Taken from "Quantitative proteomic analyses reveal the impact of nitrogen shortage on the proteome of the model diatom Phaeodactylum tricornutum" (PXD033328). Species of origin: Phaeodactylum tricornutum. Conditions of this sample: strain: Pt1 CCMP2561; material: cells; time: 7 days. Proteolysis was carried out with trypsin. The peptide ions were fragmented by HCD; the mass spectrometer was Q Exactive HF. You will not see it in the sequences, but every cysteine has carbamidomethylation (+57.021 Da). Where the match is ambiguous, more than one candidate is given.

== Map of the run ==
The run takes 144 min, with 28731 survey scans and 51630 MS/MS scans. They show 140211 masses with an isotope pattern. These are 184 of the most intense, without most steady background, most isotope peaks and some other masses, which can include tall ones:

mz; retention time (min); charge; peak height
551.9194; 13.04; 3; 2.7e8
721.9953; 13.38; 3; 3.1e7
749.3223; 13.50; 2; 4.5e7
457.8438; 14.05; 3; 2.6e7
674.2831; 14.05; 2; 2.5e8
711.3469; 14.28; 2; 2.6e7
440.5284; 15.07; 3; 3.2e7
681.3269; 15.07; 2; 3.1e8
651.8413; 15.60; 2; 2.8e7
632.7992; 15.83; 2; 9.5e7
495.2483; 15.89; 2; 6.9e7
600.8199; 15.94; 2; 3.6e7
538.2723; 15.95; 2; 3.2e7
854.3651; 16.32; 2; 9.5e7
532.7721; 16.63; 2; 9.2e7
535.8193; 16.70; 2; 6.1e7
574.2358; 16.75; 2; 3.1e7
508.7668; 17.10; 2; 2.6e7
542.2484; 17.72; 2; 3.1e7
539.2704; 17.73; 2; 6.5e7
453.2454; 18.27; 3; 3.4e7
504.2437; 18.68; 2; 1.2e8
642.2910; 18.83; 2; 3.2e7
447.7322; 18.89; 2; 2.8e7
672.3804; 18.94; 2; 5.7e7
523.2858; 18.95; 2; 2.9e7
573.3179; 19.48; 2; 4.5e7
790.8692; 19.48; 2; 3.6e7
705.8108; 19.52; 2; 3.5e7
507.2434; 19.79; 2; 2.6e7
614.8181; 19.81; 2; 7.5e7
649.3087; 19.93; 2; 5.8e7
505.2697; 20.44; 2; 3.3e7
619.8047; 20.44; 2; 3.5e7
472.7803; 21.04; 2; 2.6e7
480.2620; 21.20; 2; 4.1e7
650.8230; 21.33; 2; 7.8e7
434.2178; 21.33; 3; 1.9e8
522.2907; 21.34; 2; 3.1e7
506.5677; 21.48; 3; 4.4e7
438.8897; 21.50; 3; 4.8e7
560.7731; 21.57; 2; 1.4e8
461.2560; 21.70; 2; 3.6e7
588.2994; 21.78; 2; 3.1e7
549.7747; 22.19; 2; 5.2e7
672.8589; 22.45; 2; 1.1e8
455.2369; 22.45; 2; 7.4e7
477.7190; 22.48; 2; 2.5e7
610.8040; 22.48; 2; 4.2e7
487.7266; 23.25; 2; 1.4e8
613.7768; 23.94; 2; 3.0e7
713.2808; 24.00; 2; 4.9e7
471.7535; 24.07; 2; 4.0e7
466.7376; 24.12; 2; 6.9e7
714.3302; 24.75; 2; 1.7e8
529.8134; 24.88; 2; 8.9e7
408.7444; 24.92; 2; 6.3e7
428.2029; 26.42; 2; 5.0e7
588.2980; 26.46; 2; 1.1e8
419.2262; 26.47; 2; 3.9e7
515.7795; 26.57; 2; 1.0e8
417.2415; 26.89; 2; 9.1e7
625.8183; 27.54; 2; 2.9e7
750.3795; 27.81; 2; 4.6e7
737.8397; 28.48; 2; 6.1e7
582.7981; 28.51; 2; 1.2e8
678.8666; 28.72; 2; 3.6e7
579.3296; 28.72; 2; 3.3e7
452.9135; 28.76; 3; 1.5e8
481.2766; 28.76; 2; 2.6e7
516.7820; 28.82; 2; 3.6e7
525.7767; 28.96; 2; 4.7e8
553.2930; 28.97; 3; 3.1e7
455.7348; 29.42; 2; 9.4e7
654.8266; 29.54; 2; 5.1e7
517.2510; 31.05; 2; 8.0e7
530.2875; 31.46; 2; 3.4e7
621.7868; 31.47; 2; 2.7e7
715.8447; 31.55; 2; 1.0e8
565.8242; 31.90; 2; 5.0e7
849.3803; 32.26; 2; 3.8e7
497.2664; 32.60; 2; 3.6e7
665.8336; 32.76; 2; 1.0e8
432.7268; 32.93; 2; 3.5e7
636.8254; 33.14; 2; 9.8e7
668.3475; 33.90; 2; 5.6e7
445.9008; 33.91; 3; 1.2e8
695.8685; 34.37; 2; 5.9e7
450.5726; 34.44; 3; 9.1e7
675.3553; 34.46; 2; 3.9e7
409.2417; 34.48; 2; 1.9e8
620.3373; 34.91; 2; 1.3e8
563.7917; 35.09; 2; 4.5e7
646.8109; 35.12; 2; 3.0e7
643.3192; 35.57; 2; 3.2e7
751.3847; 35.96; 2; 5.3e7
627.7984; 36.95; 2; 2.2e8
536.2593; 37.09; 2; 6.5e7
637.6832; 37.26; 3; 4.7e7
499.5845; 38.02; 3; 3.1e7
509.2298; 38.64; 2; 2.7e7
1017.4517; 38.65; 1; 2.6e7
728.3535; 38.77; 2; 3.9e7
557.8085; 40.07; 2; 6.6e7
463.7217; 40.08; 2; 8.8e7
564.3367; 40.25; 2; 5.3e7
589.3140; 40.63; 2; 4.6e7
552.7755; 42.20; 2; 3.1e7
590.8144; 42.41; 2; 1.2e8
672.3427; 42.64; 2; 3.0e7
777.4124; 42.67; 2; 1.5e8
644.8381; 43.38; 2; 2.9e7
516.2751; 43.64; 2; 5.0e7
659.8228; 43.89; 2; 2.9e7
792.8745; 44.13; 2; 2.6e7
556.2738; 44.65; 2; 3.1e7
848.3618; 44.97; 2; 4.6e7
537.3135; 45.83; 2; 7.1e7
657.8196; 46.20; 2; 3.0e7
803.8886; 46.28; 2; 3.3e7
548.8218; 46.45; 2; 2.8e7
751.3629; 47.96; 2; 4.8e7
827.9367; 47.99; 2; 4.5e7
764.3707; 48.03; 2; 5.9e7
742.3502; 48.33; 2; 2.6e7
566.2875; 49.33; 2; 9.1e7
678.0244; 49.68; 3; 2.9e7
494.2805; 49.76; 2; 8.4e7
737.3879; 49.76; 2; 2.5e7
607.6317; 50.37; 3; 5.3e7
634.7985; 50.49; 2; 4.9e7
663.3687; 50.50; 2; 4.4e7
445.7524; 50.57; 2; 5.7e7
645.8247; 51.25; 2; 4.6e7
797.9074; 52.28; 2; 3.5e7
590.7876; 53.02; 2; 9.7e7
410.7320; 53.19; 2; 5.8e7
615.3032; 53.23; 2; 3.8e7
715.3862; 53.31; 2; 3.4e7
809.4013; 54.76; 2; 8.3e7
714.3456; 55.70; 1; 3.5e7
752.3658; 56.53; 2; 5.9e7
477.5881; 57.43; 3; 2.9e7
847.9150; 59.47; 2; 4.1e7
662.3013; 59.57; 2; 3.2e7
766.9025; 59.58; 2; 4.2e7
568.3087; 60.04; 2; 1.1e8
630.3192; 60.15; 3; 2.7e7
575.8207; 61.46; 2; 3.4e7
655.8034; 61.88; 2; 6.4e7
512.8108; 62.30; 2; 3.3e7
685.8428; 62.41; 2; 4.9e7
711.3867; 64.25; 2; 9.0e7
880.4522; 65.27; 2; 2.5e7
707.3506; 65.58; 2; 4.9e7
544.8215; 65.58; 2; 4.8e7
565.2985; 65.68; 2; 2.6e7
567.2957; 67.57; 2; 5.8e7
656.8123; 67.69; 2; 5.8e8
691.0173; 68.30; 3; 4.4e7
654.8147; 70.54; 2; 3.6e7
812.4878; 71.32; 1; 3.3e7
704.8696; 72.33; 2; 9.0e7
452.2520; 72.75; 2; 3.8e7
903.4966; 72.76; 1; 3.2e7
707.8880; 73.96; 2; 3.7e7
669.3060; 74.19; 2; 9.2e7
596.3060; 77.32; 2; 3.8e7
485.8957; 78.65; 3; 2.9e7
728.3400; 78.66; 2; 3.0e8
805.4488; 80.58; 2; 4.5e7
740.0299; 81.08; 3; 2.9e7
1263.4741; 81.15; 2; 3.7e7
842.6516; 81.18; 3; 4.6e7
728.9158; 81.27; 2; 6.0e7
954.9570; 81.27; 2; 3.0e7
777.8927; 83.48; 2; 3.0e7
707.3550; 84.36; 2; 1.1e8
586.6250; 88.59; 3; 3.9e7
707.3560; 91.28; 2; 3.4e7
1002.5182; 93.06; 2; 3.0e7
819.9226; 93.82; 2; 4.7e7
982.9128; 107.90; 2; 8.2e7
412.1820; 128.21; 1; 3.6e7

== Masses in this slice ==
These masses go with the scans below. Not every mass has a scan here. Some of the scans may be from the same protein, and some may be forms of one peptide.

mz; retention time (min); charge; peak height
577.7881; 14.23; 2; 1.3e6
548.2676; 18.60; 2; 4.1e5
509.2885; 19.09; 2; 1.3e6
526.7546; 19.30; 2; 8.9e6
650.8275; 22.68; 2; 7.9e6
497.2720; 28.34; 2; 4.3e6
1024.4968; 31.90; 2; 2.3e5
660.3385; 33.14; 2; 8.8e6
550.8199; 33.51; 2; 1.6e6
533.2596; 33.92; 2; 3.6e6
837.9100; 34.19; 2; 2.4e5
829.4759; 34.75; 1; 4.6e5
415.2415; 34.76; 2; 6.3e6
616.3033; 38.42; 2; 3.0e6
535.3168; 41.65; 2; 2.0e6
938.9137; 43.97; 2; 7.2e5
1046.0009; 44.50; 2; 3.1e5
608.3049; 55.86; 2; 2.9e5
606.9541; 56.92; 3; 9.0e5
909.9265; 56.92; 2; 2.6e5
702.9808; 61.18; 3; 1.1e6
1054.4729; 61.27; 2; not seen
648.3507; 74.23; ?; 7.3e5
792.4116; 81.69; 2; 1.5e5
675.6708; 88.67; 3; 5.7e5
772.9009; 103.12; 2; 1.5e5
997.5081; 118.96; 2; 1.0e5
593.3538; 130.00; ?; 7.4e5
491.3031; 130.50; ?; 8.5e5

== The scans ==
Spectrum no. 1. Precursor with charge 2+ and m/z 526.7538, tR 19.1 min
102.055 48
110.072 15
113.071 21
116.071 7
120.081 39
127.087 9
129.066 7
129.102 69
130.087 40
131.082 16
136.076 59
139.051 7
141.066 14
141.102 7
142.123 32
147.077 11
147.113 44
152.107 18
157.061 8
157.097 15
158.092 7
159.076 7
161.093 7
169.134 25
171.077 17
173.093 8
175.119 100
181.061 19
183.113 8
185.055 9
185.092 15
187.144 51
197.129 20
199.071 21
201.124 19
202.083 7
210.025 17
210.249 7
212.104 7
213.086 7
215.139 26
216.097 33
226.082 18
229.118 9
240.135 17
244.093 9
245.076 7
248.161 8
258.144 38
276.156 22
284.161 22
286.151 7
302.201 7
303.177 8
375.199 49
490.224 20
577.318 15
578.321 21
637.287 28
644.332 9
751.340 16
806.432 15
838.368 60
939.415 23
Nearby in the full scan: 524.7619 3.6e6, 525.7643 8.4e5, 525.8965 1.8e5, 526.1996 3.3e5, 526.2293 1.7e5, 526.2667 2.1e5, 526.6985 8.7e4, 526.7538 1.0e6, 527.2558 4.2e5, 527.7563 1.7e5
First choice: LTSNFDAER (secure, 99%)
Source protein: Acetyl-coa carboxylase (ACC1, B7G7S4)
Fragment matches: 102.055 (immonium E) | 120.081 (immonium F) | 158.092 (y1-NH3) | 175.119 (y1) | 187.144 (a2) | 197.129 (b2-H2O) | 215.139 (b2) | 284.161 (b3-H2O) | 286.151 (y2-H2O) | 375.199 (y3) | 490.224 (y4) | 637.287 (y5) | 751.340 (y6) | 838.368 (y7) | 939.415 (y8)

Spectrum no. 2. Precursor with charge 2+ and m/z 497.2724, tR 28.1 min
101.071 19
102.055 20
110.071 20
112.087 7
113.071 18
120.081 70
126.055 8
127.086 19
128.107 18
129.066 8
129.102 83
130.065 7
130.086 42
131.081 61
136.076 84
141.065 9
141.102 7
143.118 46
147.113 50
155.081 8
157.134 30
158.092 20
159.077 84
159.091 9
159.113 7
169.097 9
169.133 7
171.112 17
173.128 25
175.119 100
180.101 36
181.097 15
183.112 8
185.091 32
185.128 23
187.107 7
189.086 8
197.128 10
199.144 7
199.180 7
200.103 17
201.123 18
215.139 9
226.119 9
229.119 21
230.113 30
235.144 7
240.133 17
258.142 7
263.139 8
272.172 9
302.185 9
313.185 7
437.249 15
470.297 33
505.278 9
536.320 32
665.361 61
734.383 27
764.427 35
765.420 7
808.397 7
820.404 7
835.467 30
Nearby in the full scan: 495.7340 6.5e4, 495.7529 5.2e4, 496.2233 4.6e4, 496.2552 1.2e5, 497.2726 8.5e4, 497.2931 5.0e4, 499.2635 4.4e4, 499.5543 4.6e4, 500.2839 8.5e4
First choice: SAAVEVYVR (secure, 99%)
Source protein: Acetyl-coa carboxylase (ACC1, B7G7S4)
Fragment matches: 102.055 (immonium E) | 112.087 (immonium R-NH3) | 131.081 (a2) | 136.076 (immonium Y) | 141.065 (b2-H2O) | 158.092 (y1-NH3) | 159.077 (b2) | 175.119 (y1) | 230.113 (b3) | 437.249 (y3) | 536.320 (y4) | 665.361 (y5) | 764.427 (y6) | 835.467 (y7)

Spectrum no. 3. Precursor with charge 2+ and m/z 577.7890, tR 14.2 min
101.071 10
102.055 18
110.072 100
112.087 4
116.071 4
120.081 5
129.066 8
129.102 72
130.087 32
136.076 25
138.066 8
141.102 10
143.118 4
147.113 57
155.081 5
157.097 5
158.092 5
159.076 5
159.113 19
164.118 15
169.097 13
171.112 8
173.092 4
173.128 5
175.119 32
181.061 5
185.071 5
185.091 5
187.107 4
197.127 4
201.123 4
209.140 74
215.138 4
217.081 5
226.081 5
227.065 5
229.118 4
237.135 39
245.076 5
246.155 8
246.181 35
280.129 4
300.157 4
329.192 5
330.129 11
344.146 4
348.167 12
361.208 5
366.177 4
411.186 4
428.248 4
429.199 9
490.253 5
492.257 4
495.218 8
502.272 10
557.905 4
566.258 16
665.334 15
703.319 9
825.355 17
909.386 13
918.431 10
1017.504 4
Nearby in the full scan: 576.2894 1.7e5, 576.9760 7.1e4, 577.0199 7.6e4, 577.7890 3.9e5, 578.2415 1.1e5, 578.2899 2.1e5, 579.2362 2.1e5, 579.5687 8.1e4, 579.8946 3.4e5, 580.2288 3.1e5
First choice: HVEEAVEDVK (secure, 99%)
Source protein: Acetyl-coa carboxylase (ACC1, B7G7S4)
Fragment matches: 102.055 (immonium E) | 110.072 (immonium H) | 129.102 (y1-H2O) | 130.087 (y1-NH3) | 143.118 (AV-CO internal) | 147.113 (y1) | 171.112 (AV internal) | 201.123 (VE-CO internal) | 209.140 (a2) | 217.081 (ED-CO internal) | 227.065 (ED-H2O internal) | 229.118 (VE internal) | 237.135 (b2) | 245.076 (ED internal) | 246.181 (y2) | 300.157 (EAV internal) | 330.129 (EEA internal) | 344.146 (VED internal) | 348.167 (b3-H2O) | 361.208 (y3) | 366.177 (b3) | 429.199 (VEEA internal) | 490.253 (y4) | 495.218 (b4) | 566.258 (b5) | 665.334 (b6) | 909.386 (b8) | 918.431 (y8) | 1017.504 (y9)

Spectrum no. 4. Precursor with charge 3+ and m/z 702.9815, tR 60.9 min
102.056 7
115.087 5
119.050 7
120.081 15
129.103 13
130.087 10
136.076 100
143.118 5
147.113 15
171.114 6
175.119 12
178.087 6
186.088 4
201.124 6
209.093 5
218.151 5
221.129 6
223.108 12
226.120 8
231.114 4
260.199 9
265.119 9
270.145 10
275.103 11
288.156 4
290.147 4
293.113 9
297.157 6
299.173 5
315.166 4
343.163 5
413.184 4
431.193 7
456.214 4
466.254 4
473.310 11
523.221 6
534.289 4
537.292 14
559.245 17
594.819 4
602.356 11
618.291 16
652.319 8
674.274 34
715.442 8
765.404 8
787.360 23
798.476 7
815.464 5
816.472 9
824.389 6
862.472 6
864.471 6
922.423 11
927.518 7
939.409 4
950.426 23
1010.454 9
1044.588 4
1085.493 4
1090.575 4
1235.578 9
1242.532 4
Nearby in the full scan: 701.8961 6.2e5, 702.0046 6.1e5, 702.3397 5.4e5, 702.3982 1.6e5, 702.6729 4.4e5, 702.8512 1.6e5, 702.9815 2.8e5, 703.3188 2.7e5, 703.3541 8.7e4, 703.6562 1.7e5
First choice: EPSYFTFPQADNYKEDR (probable, 90%)
Source protein: Acetyl-coa carboxylase (ACC1, B7G7S4)
Fragment matches: 102.056 (a1) | 120.081 (immonium F) | 136.076 (immonium Y) | 175.119 (y1) | 209.093 (b2-H2O) | 290.147 (y2) | 297.157 (PQA internal) | 618.291 (y10++) | 824.389 (y6) | 939.409 (y7) | 1010.454 (y8) | 1235.578 (y10)

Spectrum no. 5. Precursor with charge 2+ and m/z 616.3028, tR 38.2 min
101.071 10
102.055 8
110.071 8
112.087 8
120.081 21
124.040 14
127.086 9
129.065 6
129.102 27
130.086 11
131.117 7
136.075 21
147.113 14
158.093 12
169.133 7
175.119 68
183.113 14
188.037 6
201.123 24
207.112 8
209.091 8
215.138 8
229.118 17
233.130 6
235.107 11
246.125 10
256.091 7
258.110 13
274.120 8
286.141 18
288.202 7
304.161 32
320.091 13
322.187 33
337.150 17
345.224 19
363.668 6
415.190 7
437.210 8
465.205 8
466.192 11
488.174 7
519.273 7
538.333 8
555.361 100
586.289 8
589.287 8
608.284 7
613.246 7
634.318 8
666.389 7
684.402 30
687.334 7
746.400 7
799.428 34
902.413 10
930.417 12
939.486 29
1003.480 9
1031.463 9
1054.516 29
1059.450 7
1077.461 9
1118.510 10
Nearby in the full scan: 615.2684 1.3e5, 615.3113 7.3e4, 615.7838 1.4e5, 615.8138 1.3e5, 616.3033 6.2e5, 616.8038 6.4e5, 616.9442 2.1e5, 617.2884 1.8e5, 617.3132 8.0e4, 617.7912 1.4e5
First choice: IDGM(ox)DEPLGLR (secure, 99%)
Source protein: Acetyl-coa carboxylase (ACC1, B7G7S4)
Fragment matches: 102.055 (immonium E) | 112.087 (immonium R-NH3) | 158.093 (y1-NH3) | 175.119 (y1) | 201.123 (a2) | 229.118 (b2) | 286.141 (b3) | 288.202 (y2) | 320.091 (DGM(ox) internal) | 345.224 (y3) | 538.333 (y5-NH3) | 555.361 (y5) | 613.246 (b6-CH4SO) | 666.389 (y6-H2O) | 684.402 (y6) | 799.428 (y7) | 939.486 (y9-CH4SO) | 1003.480 (y9) | 1054.516 (y10-CH4SO) | 1118.510 (y10)

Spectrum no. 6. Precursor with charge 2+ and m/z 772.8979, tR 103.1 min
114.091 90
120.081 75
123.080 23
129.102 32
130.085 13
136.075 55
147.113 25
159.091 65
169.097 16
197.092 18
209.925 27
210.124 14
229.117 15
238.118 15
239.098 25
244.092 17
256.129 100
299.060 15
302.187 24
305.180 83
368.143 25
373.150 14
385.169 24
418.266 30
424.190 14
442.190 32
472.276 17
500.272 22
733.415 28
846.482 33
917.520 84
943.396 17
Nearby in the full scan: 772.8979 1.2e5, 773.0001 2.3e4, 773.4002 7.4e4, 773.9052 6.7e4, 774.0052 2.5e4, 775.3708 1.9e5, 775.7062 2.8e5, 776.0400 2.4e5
First choice: (ac)-VNEGWALSDIIGTK (favoured, 75%)
Source protein: Acetyl-coa carboxylase (ACC1, B7G7S4), if the peptide is right
Fragment matches: 114.091 (a1) | 129.102 (y1-H2O) | 130.085 (y1-NH3) | 147.113 (y1) | 159.091 (immonium W) | 229.117 (DI internal) | 238.118 (b2-H2O) | 239.098 (b2-NH3) | 244.092 (NE internal) | 256.129 (b2) | 305.180 (y3) | 368.143 (b3-NH3) | 373.150 (EGW internal) | 385.169 (b3) | 418.266 (y4) | 424.190 (b4-H2O) | 442.190 (b4) | 733.415 (y7) | 846.482 (y8) | 917.520 (y9)

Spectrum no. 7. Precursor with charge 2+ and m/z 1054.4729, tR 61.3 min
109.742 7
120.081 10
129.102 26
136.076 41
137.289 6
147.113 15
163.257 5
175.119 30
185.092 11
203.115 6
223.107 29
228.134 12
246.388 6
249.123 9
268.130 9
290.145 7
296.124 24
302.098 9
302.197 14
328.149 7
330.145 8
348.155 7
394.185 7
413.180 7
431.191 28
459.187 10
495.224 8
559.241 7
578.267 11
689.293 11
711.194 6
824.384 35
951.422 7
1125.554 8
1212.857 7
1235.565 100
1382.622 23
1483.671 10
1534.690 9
First choice: EPSYFTFPQADNYKEDR picked at isotope +1 (probable, 90%)
Source protein: Acetyl-coa carboxylase (ACC1, B7G7S4)
Fragment matches: 120.081 (immonium F) | 136.076 (immonium Y) | 175.119 (y1) | 185.092 (PS internal) | 249.123 (FT internal) | 290.145 (y2) | 296.124 (b3-H2O) | 330.145 (PSY-H2O internal) | 348.155 (PSY internal) | 459.187 (b4-H2O) | 495.224 (PSYF internal) | 824.384 (y6) | 951.422 (b8-H2O) | 1235.565 (y10) | 1382.622 (y11) | 1483.671 (y12)

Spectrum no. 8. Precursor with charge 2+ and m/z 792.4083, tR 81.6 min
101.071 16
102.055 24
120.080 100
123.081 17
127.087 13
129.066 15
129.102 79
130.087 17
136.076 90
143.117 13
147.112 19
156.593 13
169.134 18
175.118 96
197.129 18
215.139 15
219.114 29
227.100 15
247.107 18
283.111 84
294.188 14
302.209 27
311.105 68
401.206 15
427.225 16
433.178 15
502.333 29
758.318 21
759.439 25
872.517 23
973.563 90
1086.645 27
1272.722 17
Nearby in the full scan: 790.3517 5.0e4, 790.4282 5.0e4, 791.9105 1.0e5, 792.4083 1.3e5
First choice: M(ox)YGEITLAADTIIR picked at isotope +1 (secure, 99%)
Source protein: Acetyl-coa carboxylase (ACC1, B7G7S4)
Fragment matches: 102.055 (immonium E) | 136.076 (immonium Y) | 175.118 (y1) | 197.129 (IT-H2O internal) | 215.139 (IT internal) | 247.107 (b2-CH4SO) | 283.111 (a2) | 311.105 (b2) | 502.333 (y4) | 759.439 (y7) | 872.517 (y8) | 973.563 (y9) | 1086.645 (y10) | 1272.722 (y12)

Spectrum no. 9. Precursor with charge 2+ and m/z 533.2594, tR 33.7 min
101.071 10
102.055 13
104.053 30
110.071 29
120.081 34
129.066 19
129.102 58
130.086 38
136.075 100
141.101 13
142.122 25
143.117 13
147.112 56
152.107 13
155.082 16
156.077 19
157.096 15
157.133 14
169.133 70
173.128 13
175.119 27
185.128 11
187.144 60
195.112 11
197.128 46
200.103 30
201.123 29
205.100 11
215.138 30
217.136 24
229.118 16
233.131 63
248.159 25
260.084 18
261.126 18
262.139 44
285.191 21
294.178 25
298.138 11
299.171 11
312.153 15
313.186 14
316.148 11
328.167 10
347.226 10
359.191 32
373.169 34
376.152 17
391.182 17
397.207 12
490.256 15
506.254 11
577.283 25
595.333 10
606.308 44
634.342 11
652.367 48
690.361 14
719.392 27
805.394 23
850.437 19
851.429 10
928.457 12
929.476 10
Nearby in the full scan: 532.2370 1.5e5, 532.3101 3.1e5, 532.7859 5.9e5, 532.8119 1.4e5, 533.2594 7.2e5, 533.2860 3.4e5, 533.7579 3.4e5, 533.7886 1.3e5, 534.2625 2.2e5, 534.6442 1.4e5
First choice: M(ox)LDLSVEDK (secure, 99%)
Source protein: Acetyl-coa carboxylase (ACC1, B7G7S4)
Fragment matches: 102.055 (immonium E) | 104.053 (immonium M) | 129.102 (y1-H2O) | 130.086 (y1-NH3) | 147.112 (y1) | 197.128 (b2-CH4SO) | 233.131 (a2) | 261.126 (b2) | 262.139 (y2) | 298.138 (DLS-H2O internal) | 312.153 (b3-CH4SO) | 316.148 (DLS internal) | 373.169 (y3-H2O) | 376.152 (b3) | 391.182 (y3) | 490.256 (y4) | 577.283 (y5) | 690.361 (y6) | 805.394 (y7)
Probably mixed in: LTMISGDVTK (2+), giving 215.138 (b2) | 248.159 (y2) | 347.226 (y3) | 606.308 (y6) | 719.392 (y7) | 850.437 (y8)

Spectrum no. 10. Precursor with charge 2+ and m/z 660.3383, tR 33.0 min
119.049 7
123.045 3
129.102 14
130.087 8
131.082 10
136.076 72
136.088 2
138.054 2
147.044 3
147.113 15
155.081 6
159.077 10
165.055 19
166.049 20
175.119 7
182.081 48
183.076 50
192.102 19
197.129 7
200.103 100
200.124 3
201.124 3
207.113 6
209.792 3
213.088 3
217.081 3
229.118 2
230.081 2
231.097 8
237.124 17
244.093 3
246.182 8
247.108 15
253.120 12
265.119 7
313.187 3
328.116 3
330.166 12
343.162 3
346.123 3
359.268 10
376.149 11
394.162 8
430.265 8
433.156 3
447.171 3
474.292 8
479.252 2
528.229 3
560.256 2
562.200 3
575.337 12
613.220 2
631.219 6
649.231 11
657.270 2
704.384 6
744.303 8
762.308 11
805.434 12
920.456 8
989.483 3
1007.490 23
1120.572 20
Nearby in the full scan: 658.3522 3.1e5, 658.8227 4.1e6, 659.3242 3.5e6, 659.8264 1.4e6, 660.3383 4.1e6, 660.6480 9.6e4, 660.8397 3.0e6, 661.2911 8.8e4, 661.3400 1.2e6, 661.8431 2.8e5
First choice: AQLSDTETDLVK (secure, 99%)
Source protein: Acetyl-coa carboxylase (ACC1, B7G7S4)
Fragment matches: 129.102 (y1-H2O) | 130.087 (y1-NH3) | 147.113 (y1) | 183.076 (b2-NH3) | 200.103 (b2) | 246.182 (y2) | 313.187 (b3) | 328.116 (DTE-H2O internal) | 330.166 (TDL internal) | 346.123 (DTE internal) | 359.268 (y3) | 433.156 (SDTE internal) | 447.171 (DTET internal) | 474.292 (y4) | 575.337 (y5) | 704.384 (y6) | 805.434 (y7) | 920.456 (y8) | 989.483 (y9-H2O) | 1007.490 (y9) | 1120.572 (y10)

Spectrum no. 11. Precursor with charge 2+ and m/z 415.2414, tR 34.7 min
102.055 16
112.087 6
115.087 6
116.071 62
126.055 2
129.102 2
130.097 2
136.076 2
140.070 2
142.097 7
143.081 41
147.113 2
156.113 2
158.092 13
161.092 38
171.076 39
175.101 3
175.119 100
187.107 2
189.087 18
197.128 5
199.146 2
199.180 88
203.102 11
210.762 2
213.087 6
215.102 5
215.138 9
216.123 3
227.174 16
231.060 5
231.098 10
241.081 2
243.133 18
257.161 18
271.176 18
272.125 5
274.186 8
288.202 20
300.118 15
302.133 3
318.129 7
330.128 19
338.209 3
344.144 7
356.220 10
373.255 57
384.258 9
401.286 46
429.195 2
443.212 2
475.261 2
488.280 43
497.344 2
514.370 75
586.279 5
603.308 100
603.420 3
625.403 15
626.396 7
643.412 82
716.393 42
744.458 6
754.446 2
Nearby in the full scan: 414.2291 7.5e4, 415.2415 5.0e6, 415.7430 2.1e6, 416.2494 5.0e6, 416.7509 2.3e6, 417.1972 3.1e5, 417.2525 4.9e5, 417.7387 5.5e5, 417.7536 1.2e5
First choice: LLDDVVR (secure, 99%)
Source protein: Acetyl-coa carboxylase (ACC1, B7G7S4)
Fragment matches: 112.087 (immonium R-NH3) | 158.092 (y1-NH3) | 175.119 (y1) | 187.107 (DV-CO internal) | 199.180 (a2) | 215.102 (DV internal) | 227.174 (b2) | 231.060 (DD internal) | 257.161 (y2-NH3) | 274.186 (y2) | 330.128 (DDV internal) | 344.144 (LDD internal) | 373.255 (y3) | 429.195 (DDVV internal) | 443.212 (LDDV internal) | 488.280 (y4) | 586.279 (y5-NH3) | 603.308 (y5) | 716.393 (y6)

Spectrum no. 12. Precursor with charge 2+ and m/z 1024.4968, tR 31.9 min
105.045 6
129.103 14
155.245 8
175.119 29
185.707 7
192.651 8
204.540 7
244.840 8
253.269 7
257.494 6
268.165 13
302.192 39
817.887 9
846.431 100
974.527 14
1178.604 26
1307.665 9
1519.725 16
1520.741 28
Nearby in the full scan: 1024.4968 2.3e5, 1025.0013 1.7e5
First choice: ITAENPDEGFKPTSGSIER (probable, 90%)
Source protein: Acetyl-coa carboxylase (ACC1, B7G7S4)
Fragment matches: 175.119 (y1) | 268.165 (b3-H2O) | 846.431 (y8) | 974.527 (y9) | 1178.604 (y11) | 1307.665 (y12) | 1519.725 (y14) | 1520.741 (y14 isotope)

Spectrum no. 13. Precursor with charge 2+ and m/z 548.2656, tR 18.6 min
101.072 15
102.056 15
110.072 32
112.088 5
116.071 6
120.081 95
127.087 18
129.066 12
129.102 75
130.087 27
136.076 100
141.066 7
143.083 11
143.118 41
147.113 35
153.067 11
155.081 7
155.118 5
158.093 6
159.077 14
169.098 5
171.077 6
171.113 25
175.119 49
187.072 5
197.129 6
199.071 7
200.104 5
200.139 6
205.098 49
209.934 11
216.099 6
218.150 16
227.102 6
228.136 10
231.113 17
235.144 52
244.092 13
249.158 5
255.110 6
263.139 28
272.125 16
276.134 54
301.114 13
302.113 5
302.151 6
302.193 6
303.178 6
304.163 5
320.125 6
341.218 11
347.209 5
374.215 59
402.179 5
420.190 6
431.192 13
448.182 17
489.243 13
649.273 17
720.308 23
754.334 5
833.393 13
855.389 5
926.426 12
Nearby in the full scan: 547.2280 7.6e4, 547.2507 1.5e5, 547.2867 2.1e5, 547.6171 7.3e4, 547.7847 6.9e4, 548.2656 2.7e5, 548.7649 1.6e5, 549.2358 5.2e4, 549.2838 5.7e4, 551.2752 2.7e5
First choice: VYIACN(deam)AGAR (secure, 99%)
Source protein: Acetyl-coa carboxylase (ACC1, B7G7S4)
Fragment matches: 112.088 (immonium R-NH3) | 136.076 (immonium Y) | 158.093 (y1-NH3) | 175.119 (y1) | 200.104 (AGA internal) | 235.144 (a2) | 244.092 (N(deam)AG internal) | 263.139 (b2) | 303.178 (y3) | 374.215 (y4) | 489.243 (y5) | 649.273 (y6) | 720.308 (y7) | 833.393 (y8)

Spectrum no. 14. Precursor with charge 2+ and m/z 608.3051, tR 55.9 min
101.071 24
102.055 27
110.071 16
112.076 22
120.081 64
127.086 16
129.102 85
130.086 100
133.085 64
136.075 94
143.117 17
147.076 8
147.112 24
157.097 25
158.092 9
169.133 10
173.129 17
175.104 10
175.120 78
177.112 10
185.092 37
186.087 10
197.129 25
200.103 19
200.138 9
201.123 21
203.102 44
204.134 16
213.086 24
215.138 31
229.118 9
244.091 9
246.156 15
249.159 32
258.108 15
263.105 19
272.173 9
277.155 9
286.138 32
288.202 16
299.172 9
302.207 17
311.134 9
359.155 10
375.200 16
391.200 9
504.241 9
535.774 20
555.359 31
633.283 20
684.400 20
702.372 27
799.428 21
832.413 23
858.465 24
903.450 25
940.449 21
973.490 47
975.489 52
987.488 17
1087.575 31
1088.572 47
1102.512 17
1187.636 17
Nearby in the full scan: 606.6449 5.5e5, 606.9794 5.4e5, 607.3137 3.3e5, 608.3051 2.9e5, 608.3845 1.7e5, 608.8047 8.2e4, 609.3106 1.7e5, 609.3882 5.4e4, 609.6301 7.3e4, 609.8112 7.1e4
Against scan 5, this peptide measures about 16.00 Da lighter. The peaks in common include scan 5's b2, b3, y1, y2, y5, y6 and y7. Shifted by that mass: that scan's y9 to 987.488, y10 to 1102.512.
First choice: IDGMDEPLGLR (secure, 99%)
Source protein: Acetyl-coa carboxylase (ACC1, B7G7S4)
Fragment matches: 102.055 (immonium E) | 158.092 (y1-NH3) | 175.120 (y1) | 201.123 (a2) | 229.118 (b2) | 286.138 (b3) | 288.202 (y2) | 555.359 (y5) | 684.400 (y6) | 799.428 (y7) | 987.488 (y9) | 1102.512 (y10)

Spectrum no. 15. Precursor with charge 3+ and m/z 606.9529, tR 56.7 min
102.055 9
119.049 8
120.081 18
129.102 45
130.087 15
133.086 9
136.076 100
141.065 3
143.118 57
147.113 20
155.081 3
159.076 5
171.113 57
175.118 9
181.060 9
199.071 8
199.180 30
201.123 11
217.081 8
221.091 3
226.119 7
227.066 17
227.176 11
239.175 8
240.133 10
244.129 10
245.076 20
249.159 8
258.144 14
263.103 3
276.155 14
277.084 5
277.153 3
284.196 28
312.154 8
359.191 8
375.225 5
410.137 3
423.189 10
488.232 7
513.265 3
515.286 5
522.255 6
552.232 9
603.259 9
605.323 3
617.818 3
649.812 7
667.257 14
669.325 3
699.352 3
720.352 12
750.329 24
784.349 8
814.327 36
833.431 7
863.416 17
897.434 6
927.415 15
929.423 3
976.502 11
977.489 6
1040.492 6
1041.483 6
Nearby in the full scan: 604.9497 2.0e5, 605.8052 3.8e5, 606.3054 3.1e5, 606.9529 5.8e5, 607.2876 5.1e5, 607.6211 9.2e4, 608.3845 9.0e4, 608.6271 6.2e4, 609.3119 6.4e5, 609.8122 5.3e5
First choice: EDIYGTDKIDFM(ox)VEK (secure, 99%)
Source protein: Acetyl-coa carboxylase (ACC1, B7G7S4)
Fragment matches: 102.055 (a1) | 120.081 (immonium F) | 129.102 (y1-H2O) | 130.087 (y1-NH3) | 136.076 (immonium Y) | 147.113 (y1) | 217.081 (a2) | 227.066 (b2-H2O) | 245.076 (b2) | 258.144 (y2-H2O) | 276.155 (y2) | 375.225 (y3) | 410.137 (DFM(ox) internal) | 513.265 (y8++) | 522.255 (y4) | 605.323 (y5-CH4SO) | 617.818 (y11-CH4SO++) | 649.812 (y11++) | 669.325 (y5) | 720.352 (y6-CH4SO) | 784.349 (y6) | 833.431 (y7-CH4SO) | 897.434 (y7)

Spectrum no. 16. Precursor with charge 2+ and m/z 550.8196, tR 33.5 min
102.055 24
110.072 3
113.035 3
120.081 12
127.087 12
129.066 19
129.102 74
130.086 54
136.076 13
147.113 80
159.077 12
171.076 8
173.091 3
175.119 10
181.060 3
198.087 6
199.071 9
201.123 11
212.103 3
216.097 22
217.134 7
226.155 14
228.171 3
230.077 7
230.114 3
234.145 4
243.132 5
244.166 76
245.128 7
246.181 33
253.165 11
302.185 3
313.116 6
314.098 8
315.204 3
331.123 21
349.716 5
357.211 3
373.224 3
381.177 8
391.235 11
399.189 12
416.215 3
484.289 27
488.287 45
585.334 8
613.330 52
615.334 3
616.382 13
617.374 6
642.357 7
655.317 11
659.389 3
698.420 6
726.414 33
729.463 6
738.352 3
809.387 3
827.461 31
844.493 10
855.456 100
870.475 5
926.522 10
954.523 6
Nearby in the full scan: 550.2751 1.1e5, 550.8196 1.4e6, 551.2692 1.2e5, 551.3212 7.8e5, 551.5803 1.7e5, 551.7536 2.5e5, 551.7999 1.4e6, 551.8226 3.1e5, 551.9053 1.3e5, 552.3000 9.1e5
First choice: LRVDEIEVK (secure, 99%)
Source protein: Acetyl-coa carboxylase (ACC1, B7G7S4)
Fragment matches: 102.055 (immonium E) | 129.102 (y1-H2O) | 130.086 (y1-NH3) | 147.113 (y1) | 228.171 (y2-H2O) | 246.181 (y2) | 253.165 (b2-NH3) | 357.211 (y3-H2O) | 484.289 (b4) | 585.334 (a5) | 613.330 (b5) | 698.420 (a6) | 726.414 (b6) | 827.461 (a7) | 855.456 (b7) | 954.523 (b8)

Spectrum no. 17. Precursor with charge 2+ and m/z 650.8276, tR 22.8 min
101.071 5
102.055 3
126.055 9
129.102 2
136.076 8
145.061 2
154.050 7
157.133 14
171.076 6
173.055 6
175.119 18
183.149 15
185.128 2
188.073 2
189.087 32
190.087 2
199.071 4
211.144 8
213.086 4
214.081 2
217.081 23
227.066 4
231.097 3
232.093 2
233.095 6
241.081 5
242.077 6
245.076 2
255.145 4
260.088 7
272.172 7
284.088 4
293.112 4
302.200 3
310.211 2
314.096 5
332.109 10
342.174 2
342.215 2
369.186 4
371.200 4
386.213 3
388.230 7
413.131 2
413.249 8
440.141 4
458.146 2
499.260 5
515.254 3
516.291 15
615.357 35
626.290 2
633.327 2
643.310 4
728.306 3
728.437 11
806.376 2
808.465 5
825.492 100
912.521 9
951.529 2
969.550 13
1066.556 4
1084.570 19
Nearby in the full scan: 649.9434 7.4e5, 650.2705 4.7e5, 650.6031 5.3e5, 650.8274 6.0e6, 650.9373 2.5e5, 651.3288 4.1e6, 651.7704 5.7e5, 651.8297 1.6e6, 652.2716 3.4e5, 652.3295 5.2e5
First choice: SEDGSPIVQNVR (secure, 99%)
Source protein: Acetyl-coa carboxylase (ACC1, B7G7S4)
Fragment matches: 101.071 (immonium Q) | 102.055 (immonium E) | 145.061 (GS internal) | 173.055 (DG internal) | 175.119 (y1) | 183.149 (PI-CO internal) | 189.087 (a2) | 199.071 (b2-H2O) | 211.144 (PI internal) | 217.081 (b2) | 227.066 (ED-H2O internal) | 242.077 (DGS-H2O internal) | 245.076 (ED internal) | 260.088 (DGS internal) | 310.211 (PIV internal) | 314.096 (b3-H2O) | 332.109 (b3) | 342.174 (VQN internal) | 371.200 (y3-NH3) | 388.230 (y3) | 413.249 (y7++) | 458.146 (b5-H2O) | 499.260 (y4-NH3) | 516.291 (y4) | 615.357 (y5) | 728.437 (y6) | 808.465 (y7-NH3) | 825.492 (y7) | 912.521 (y8) | 951.529 (y9-H2O) | 969.550 (y9) | 1066.556 (y10-H2O) | 1084.570 (y10)

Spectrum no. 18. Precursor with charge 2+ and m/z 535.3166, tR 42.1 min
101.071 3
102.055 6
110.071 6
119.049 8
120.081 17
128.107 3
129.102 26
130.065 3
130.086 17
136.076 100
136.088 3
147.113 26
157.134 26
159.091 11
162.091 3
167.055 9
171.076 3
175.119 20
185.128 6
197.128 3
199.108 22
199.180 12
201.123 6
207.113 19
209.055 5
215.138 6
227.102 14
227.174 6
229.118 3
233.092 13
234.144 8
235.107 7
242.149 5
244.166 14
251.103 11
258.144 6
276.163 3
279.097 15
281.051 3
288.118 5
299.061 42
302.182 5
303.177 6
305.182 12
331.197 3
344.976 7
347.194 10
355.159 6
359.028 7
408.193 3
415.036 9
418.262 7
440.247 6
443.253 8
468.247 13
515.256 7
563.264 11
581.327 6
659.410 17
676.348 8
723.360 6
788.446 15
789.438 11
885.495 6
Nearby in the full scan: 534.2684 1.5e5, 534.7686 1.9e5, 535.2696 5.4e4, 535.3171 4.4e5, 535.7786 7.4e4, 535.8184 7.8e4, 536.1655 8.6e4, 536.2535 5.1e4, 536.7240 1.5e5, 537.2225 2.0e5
First choice: ALPEGALIASK (secure, 99%)
Source protein: Acetyl-coa carboxylase (ACC1, B7G7S4)
Fragment matches: 102.055 (immonium E) | 129.102 (y1-H2O) | 130.086 (y1-NH3) | 147.113 (y1) | 157.134 (a2) | 185.128 (b2) | 234.144 (y2) | 242.149 (GAL internal) | 305.182 (y3) | 355.159 (PEGA internal) | 418.262 (y4) | 440.247 (a5) | 443.253 (y9++) | 468.247 (b5) | 581.327 (PEGALI internal) | 659.410 (y7) | 788.446 (y8) | 885.495 (y9)

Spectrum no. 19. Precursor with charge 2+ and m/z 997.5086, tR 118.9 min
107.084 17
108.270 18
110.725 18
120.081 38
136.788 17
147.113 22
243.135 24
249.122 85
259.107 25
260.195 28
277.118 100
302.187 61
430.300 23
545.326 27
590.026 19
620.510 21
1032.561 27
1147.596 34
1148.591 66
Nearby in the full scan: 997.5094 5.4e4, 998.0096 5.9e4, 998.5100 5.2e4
First choice: EFIENTIDTSWLDGIIK (probable, 90%)
Source protein: Acetyl-coa carboxylase (ACC1, B7G7S4)
Fragment matches: 120.081 (immonium F) | 147.113 (y1) | 243.135 (IE internal) | 249.122 (a2) | 259.107 (b2-H2O) | 260.195 (y2) | 277.118 (b2) | 430.300 (y4) | 545.326 (y5) | 1032.561 (y9) | 1147.596 (y10)

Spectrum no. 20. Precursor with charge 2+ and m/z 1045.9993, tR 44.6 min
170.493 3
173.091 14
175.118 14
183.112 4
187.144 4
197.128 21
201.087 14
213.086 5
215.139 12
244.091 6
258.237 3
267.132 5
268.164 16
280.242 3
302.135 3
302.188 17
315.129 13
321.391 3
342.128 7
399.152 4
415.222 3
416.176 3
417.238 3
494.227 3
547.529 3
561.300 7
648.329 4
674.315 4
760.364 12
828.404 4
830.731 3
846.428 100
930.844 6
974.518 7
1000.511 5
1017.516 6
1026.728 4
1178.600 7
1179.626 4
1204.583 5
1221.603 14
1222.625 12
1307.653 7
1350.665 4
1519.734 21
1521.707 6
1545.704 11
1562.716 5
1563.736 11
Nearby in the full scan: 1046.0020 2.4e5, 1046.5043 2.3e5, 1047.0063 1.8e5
Compared with scan 12, this peptide measures about 43.00 Da heavier. The peaks in common include scan 12's y1 and y8. Shifted by that mass: scan 12's y9 to 1017.516, y11 to 1221.603, y12 to 1350.665, y14 to 1562.716.
First choice: ITAENPDEGFK(carb)PTSGSIER (favoured, 70%)
Source protein: Acetyl-coa carboxylase (ACC1, B7G7S4), if the peptide is right
Fragment matches: 173.091 (TA internal) | 175.118 (y1) | 187.144 (a2) | 197.128 (b2-H2O) | 201.087 (AE internal) | 213.086 (PD internal) | 215.139 (b2) | 244.091 (EN internal) | 268.164 (b3-H2O) | 302.135 (TAE internal) | 315.129 (AEN internal) | 342.128 (PDE internal) | 399.152 (PDEG internal) | 415.222 (b4) | 416.176 (TAEN internal) | 417.238 (y3) | 561.300 (y5) | 648.329 (y6) | 846.428 (y8) | 1000.511 (y9-NH3) | 1017.516 (y9) | 1204.583 (y11-NH3) | 1221.603 (y11) | 1350.665 (y12) | 1545.704 (y14-NH3) | 1562.716 (y14)

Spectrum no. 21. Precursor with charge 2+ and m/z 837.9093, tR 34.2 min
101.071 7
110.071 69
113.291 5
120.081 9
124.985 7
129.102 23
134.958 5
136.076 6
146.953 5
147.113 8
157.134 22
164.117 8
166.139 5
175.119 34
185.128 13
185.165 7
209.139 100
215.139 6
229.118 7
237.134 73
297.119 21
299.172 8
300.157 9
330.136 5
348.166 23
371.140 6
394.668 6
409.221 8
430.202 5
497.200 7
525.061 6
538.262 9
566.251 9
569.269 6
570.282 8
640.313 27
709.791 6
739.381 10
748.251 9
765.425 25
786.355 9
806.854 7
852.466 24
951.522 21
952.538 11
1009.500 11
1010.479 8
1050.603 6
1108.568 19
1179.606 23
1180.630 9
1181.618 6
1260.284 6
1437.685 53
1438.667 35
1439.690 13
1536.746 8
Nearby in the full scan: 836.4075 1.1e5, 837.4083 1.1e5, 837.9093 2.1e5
First choice: HVEEAVEDVKESFR picked at isotope +1 (secure, 99%)
Source protein: Acetyl-coa carboxylase (ACC1, B7G7S4)
Fragment matches: 110.071 (immonium H) | 120.081 (immonium F) | 175.119 (y1) | 209.139 (a2) | 229.118 (VE internal) | 237.134 (b2) | 300.157 (EAV internal) | 348.166 (b3-H2O) | 409.221 (y3) | 538.262 (y4) | 566.251 (b5) | 765.425 (y6) | 1009.500 (y8) | 1108.568 (y9) | 1179.606 (y10) | 1437.685 (y12) | 1536.746 (y13)

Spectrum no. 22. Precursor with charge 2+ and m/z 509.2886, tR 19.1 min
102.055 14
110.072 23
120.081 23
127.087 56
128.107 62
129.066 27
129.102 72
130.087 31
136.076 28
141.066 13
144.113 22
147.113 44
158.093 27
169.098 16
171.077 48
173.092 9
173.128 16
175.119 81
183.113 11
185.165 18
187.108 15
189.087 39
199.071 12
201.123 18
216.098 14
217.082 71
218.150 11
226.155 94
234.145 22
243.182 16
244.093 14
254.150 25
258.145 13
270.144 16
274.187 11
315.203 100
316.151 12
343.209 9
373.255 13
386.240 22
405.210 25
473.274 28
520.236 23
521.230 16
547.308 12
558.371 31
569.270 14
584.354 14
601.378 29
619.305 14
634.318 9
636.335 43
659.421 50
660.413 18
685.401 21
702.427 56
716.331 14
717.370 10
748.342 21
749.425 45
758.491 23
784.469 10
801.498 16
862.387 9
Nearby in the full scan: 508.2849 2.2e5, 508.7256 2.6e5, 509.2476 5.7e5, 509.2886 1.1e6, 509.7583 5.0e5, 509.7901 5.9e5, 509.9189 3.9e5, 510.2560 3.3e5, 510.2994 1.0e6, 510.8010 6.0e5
First choice: TDVTGK(carb)VVR (probable, 90%)
Source protein: Acetyl-coa carboxylase (ACC1, B7G7S4)
Fragment matches: 158.093 (y1-NH3) | 175.119 (y1) | 189.087 (a2) | 199.071 (b2-H2O) | 217.082 (b2) | 258.145 (VTG internal) | 274.187 (y2) | 316.151 (b3) | 373.255 (y3) | 584.354 (y5-NH3) | 601.378 (y5) | 685.401 (y6-NH3) | 702.427 (y6) | 784.469 (y7-NH3) | 801.498 (y7)

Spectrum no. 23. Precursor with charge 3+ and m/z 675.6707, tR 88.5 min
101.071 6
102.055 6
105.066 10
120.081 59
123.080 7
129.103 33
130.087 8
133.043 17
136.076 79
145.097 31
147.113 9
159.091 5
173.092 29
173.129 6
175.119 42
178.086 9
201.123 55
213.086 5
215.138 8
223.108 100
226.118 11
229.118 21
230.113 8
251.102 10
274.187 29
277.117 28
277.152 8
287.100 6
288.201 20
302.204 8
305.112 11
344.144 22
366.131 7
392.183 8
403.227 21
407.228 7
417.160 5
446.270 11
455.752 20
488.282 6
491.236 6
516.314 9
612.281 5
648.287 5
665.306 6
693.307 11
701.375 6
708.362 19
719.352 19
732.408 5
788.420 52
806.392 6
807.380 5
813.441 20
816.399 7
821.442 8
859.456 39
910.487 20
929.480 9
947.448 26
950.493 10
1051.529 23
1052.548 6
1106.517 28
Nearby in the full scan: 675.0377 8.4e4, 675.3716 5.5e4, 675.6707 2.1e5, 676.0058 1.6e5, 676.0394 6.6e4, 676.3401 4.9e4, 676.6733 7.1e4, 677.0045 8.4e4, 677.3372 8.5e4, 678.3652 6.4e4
First choice: TAEDLYLLSCAGNTIEVR (secure, 99%)
Source protein: Acetyl-coa carboxylase (ACC1, B7G7S4)
Fragment matches: 102.055 (immonium E) | 133.043 (immonium C(cam)) | 136.076 (immonium Y) | 145.097 (a2) | 173.092 (b2) | 175.119 (y1) | 274.187 (y2) | 392.183 (DLY internal) | 403.227 (y3) | 417.160 (b4) | 516.314 (y4) | 693.307 (b6) | 788.420 (y7) | 806.392 (b7) | 859.456 (y8) | 1106.517 (y10)

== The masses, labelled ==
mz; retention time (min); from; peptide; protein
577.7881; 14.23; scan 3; HVEEAVEDVK; ACC1
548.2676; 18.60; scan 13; VYIACN(deam)AGAR; ACC1
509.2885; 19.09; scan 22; TDVTGK(carb)VVR; ACC1
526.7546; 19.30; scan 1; LTSNFDAER; ACC1
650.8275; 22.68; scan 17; SEDGSPIVQNVR; ACC1
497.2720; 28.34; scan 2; SAAVEVYVR; ACC1
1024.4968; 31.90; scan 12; ITAENPDEGFKPTSGSIER; ACC1
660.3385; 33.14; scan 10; AQLSDTETDLVK; ACC1
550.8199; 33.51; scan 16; LRVDEIEVK; ACC1
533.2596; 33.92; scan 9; M(ox)LDLSVEDK; ACC1
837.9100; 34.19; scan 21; HVEEAVEDVKESFR picked at isotope +1; ACC1
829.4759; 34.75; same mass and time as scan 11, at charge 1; LLDDVVR; ACC1
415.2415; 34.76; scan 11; LLDDVVR; ACC1
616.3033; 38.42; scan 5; IDGM(ox)DEPLGLR; ACC1
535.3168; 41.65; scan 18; ALPEGALIASK; ACC1
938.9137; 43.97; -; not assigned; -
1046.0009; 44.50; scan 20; ITAENPDEGFK(carb)PTSGSIER (uncertain); ACC1, if the peptide is right
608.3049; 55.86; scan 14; IDGMDEPLGLR; ACC1
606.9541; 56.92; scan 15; EDIYGTDKIDFM(ox)VEK; ACC1
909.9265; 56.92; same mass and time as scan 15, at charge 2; EDIYGTDKIDFM(ox)VEK; ACC1
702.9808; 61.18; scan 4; EPSYFTFPQADNYKEDR; ACC1
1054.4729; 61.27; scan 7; EPSYFTFPQADNYKEDR picked at isotope +1; ACC1
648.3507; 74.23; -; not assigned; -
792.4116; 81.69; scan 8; M(ox)YGEITLAADTIIR picked at isotope +1; ACC1
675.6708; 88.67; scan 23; TAEDLYLLSCAGNTIEVR; ACC1
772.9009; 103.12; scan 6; (ac)-VNEGWALSDIIGTK (uncertain); ACC1, if the peptide is right
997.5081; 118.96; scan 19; EFIENTIDTSWLDGIIK; ACC1
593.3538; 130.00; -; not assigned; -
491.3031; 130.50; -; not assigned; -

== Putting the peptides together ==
- Scans 1, 2, 3, 4, 5, 7, 8, 9, 10, 11, 12, 13, 14, 15, 16, 17, 18, 19, 21, 22 and 23: 19 peptides of Acetyl-coa carboxylase (ACC1, B7G7S4). These scans cover residues 459-473, 486-504, 578-594, 619-632, 665-682, 702-712, 733-741, 878-884, 951-964, 980-991, 1018-1026, 1034-1042, 1152-1168, 1186-1194, 1306-1314, 1321-1332, 1517-1526 and 1563-1573 of its 2092 residues. Scans 6 and 20 may belong here too.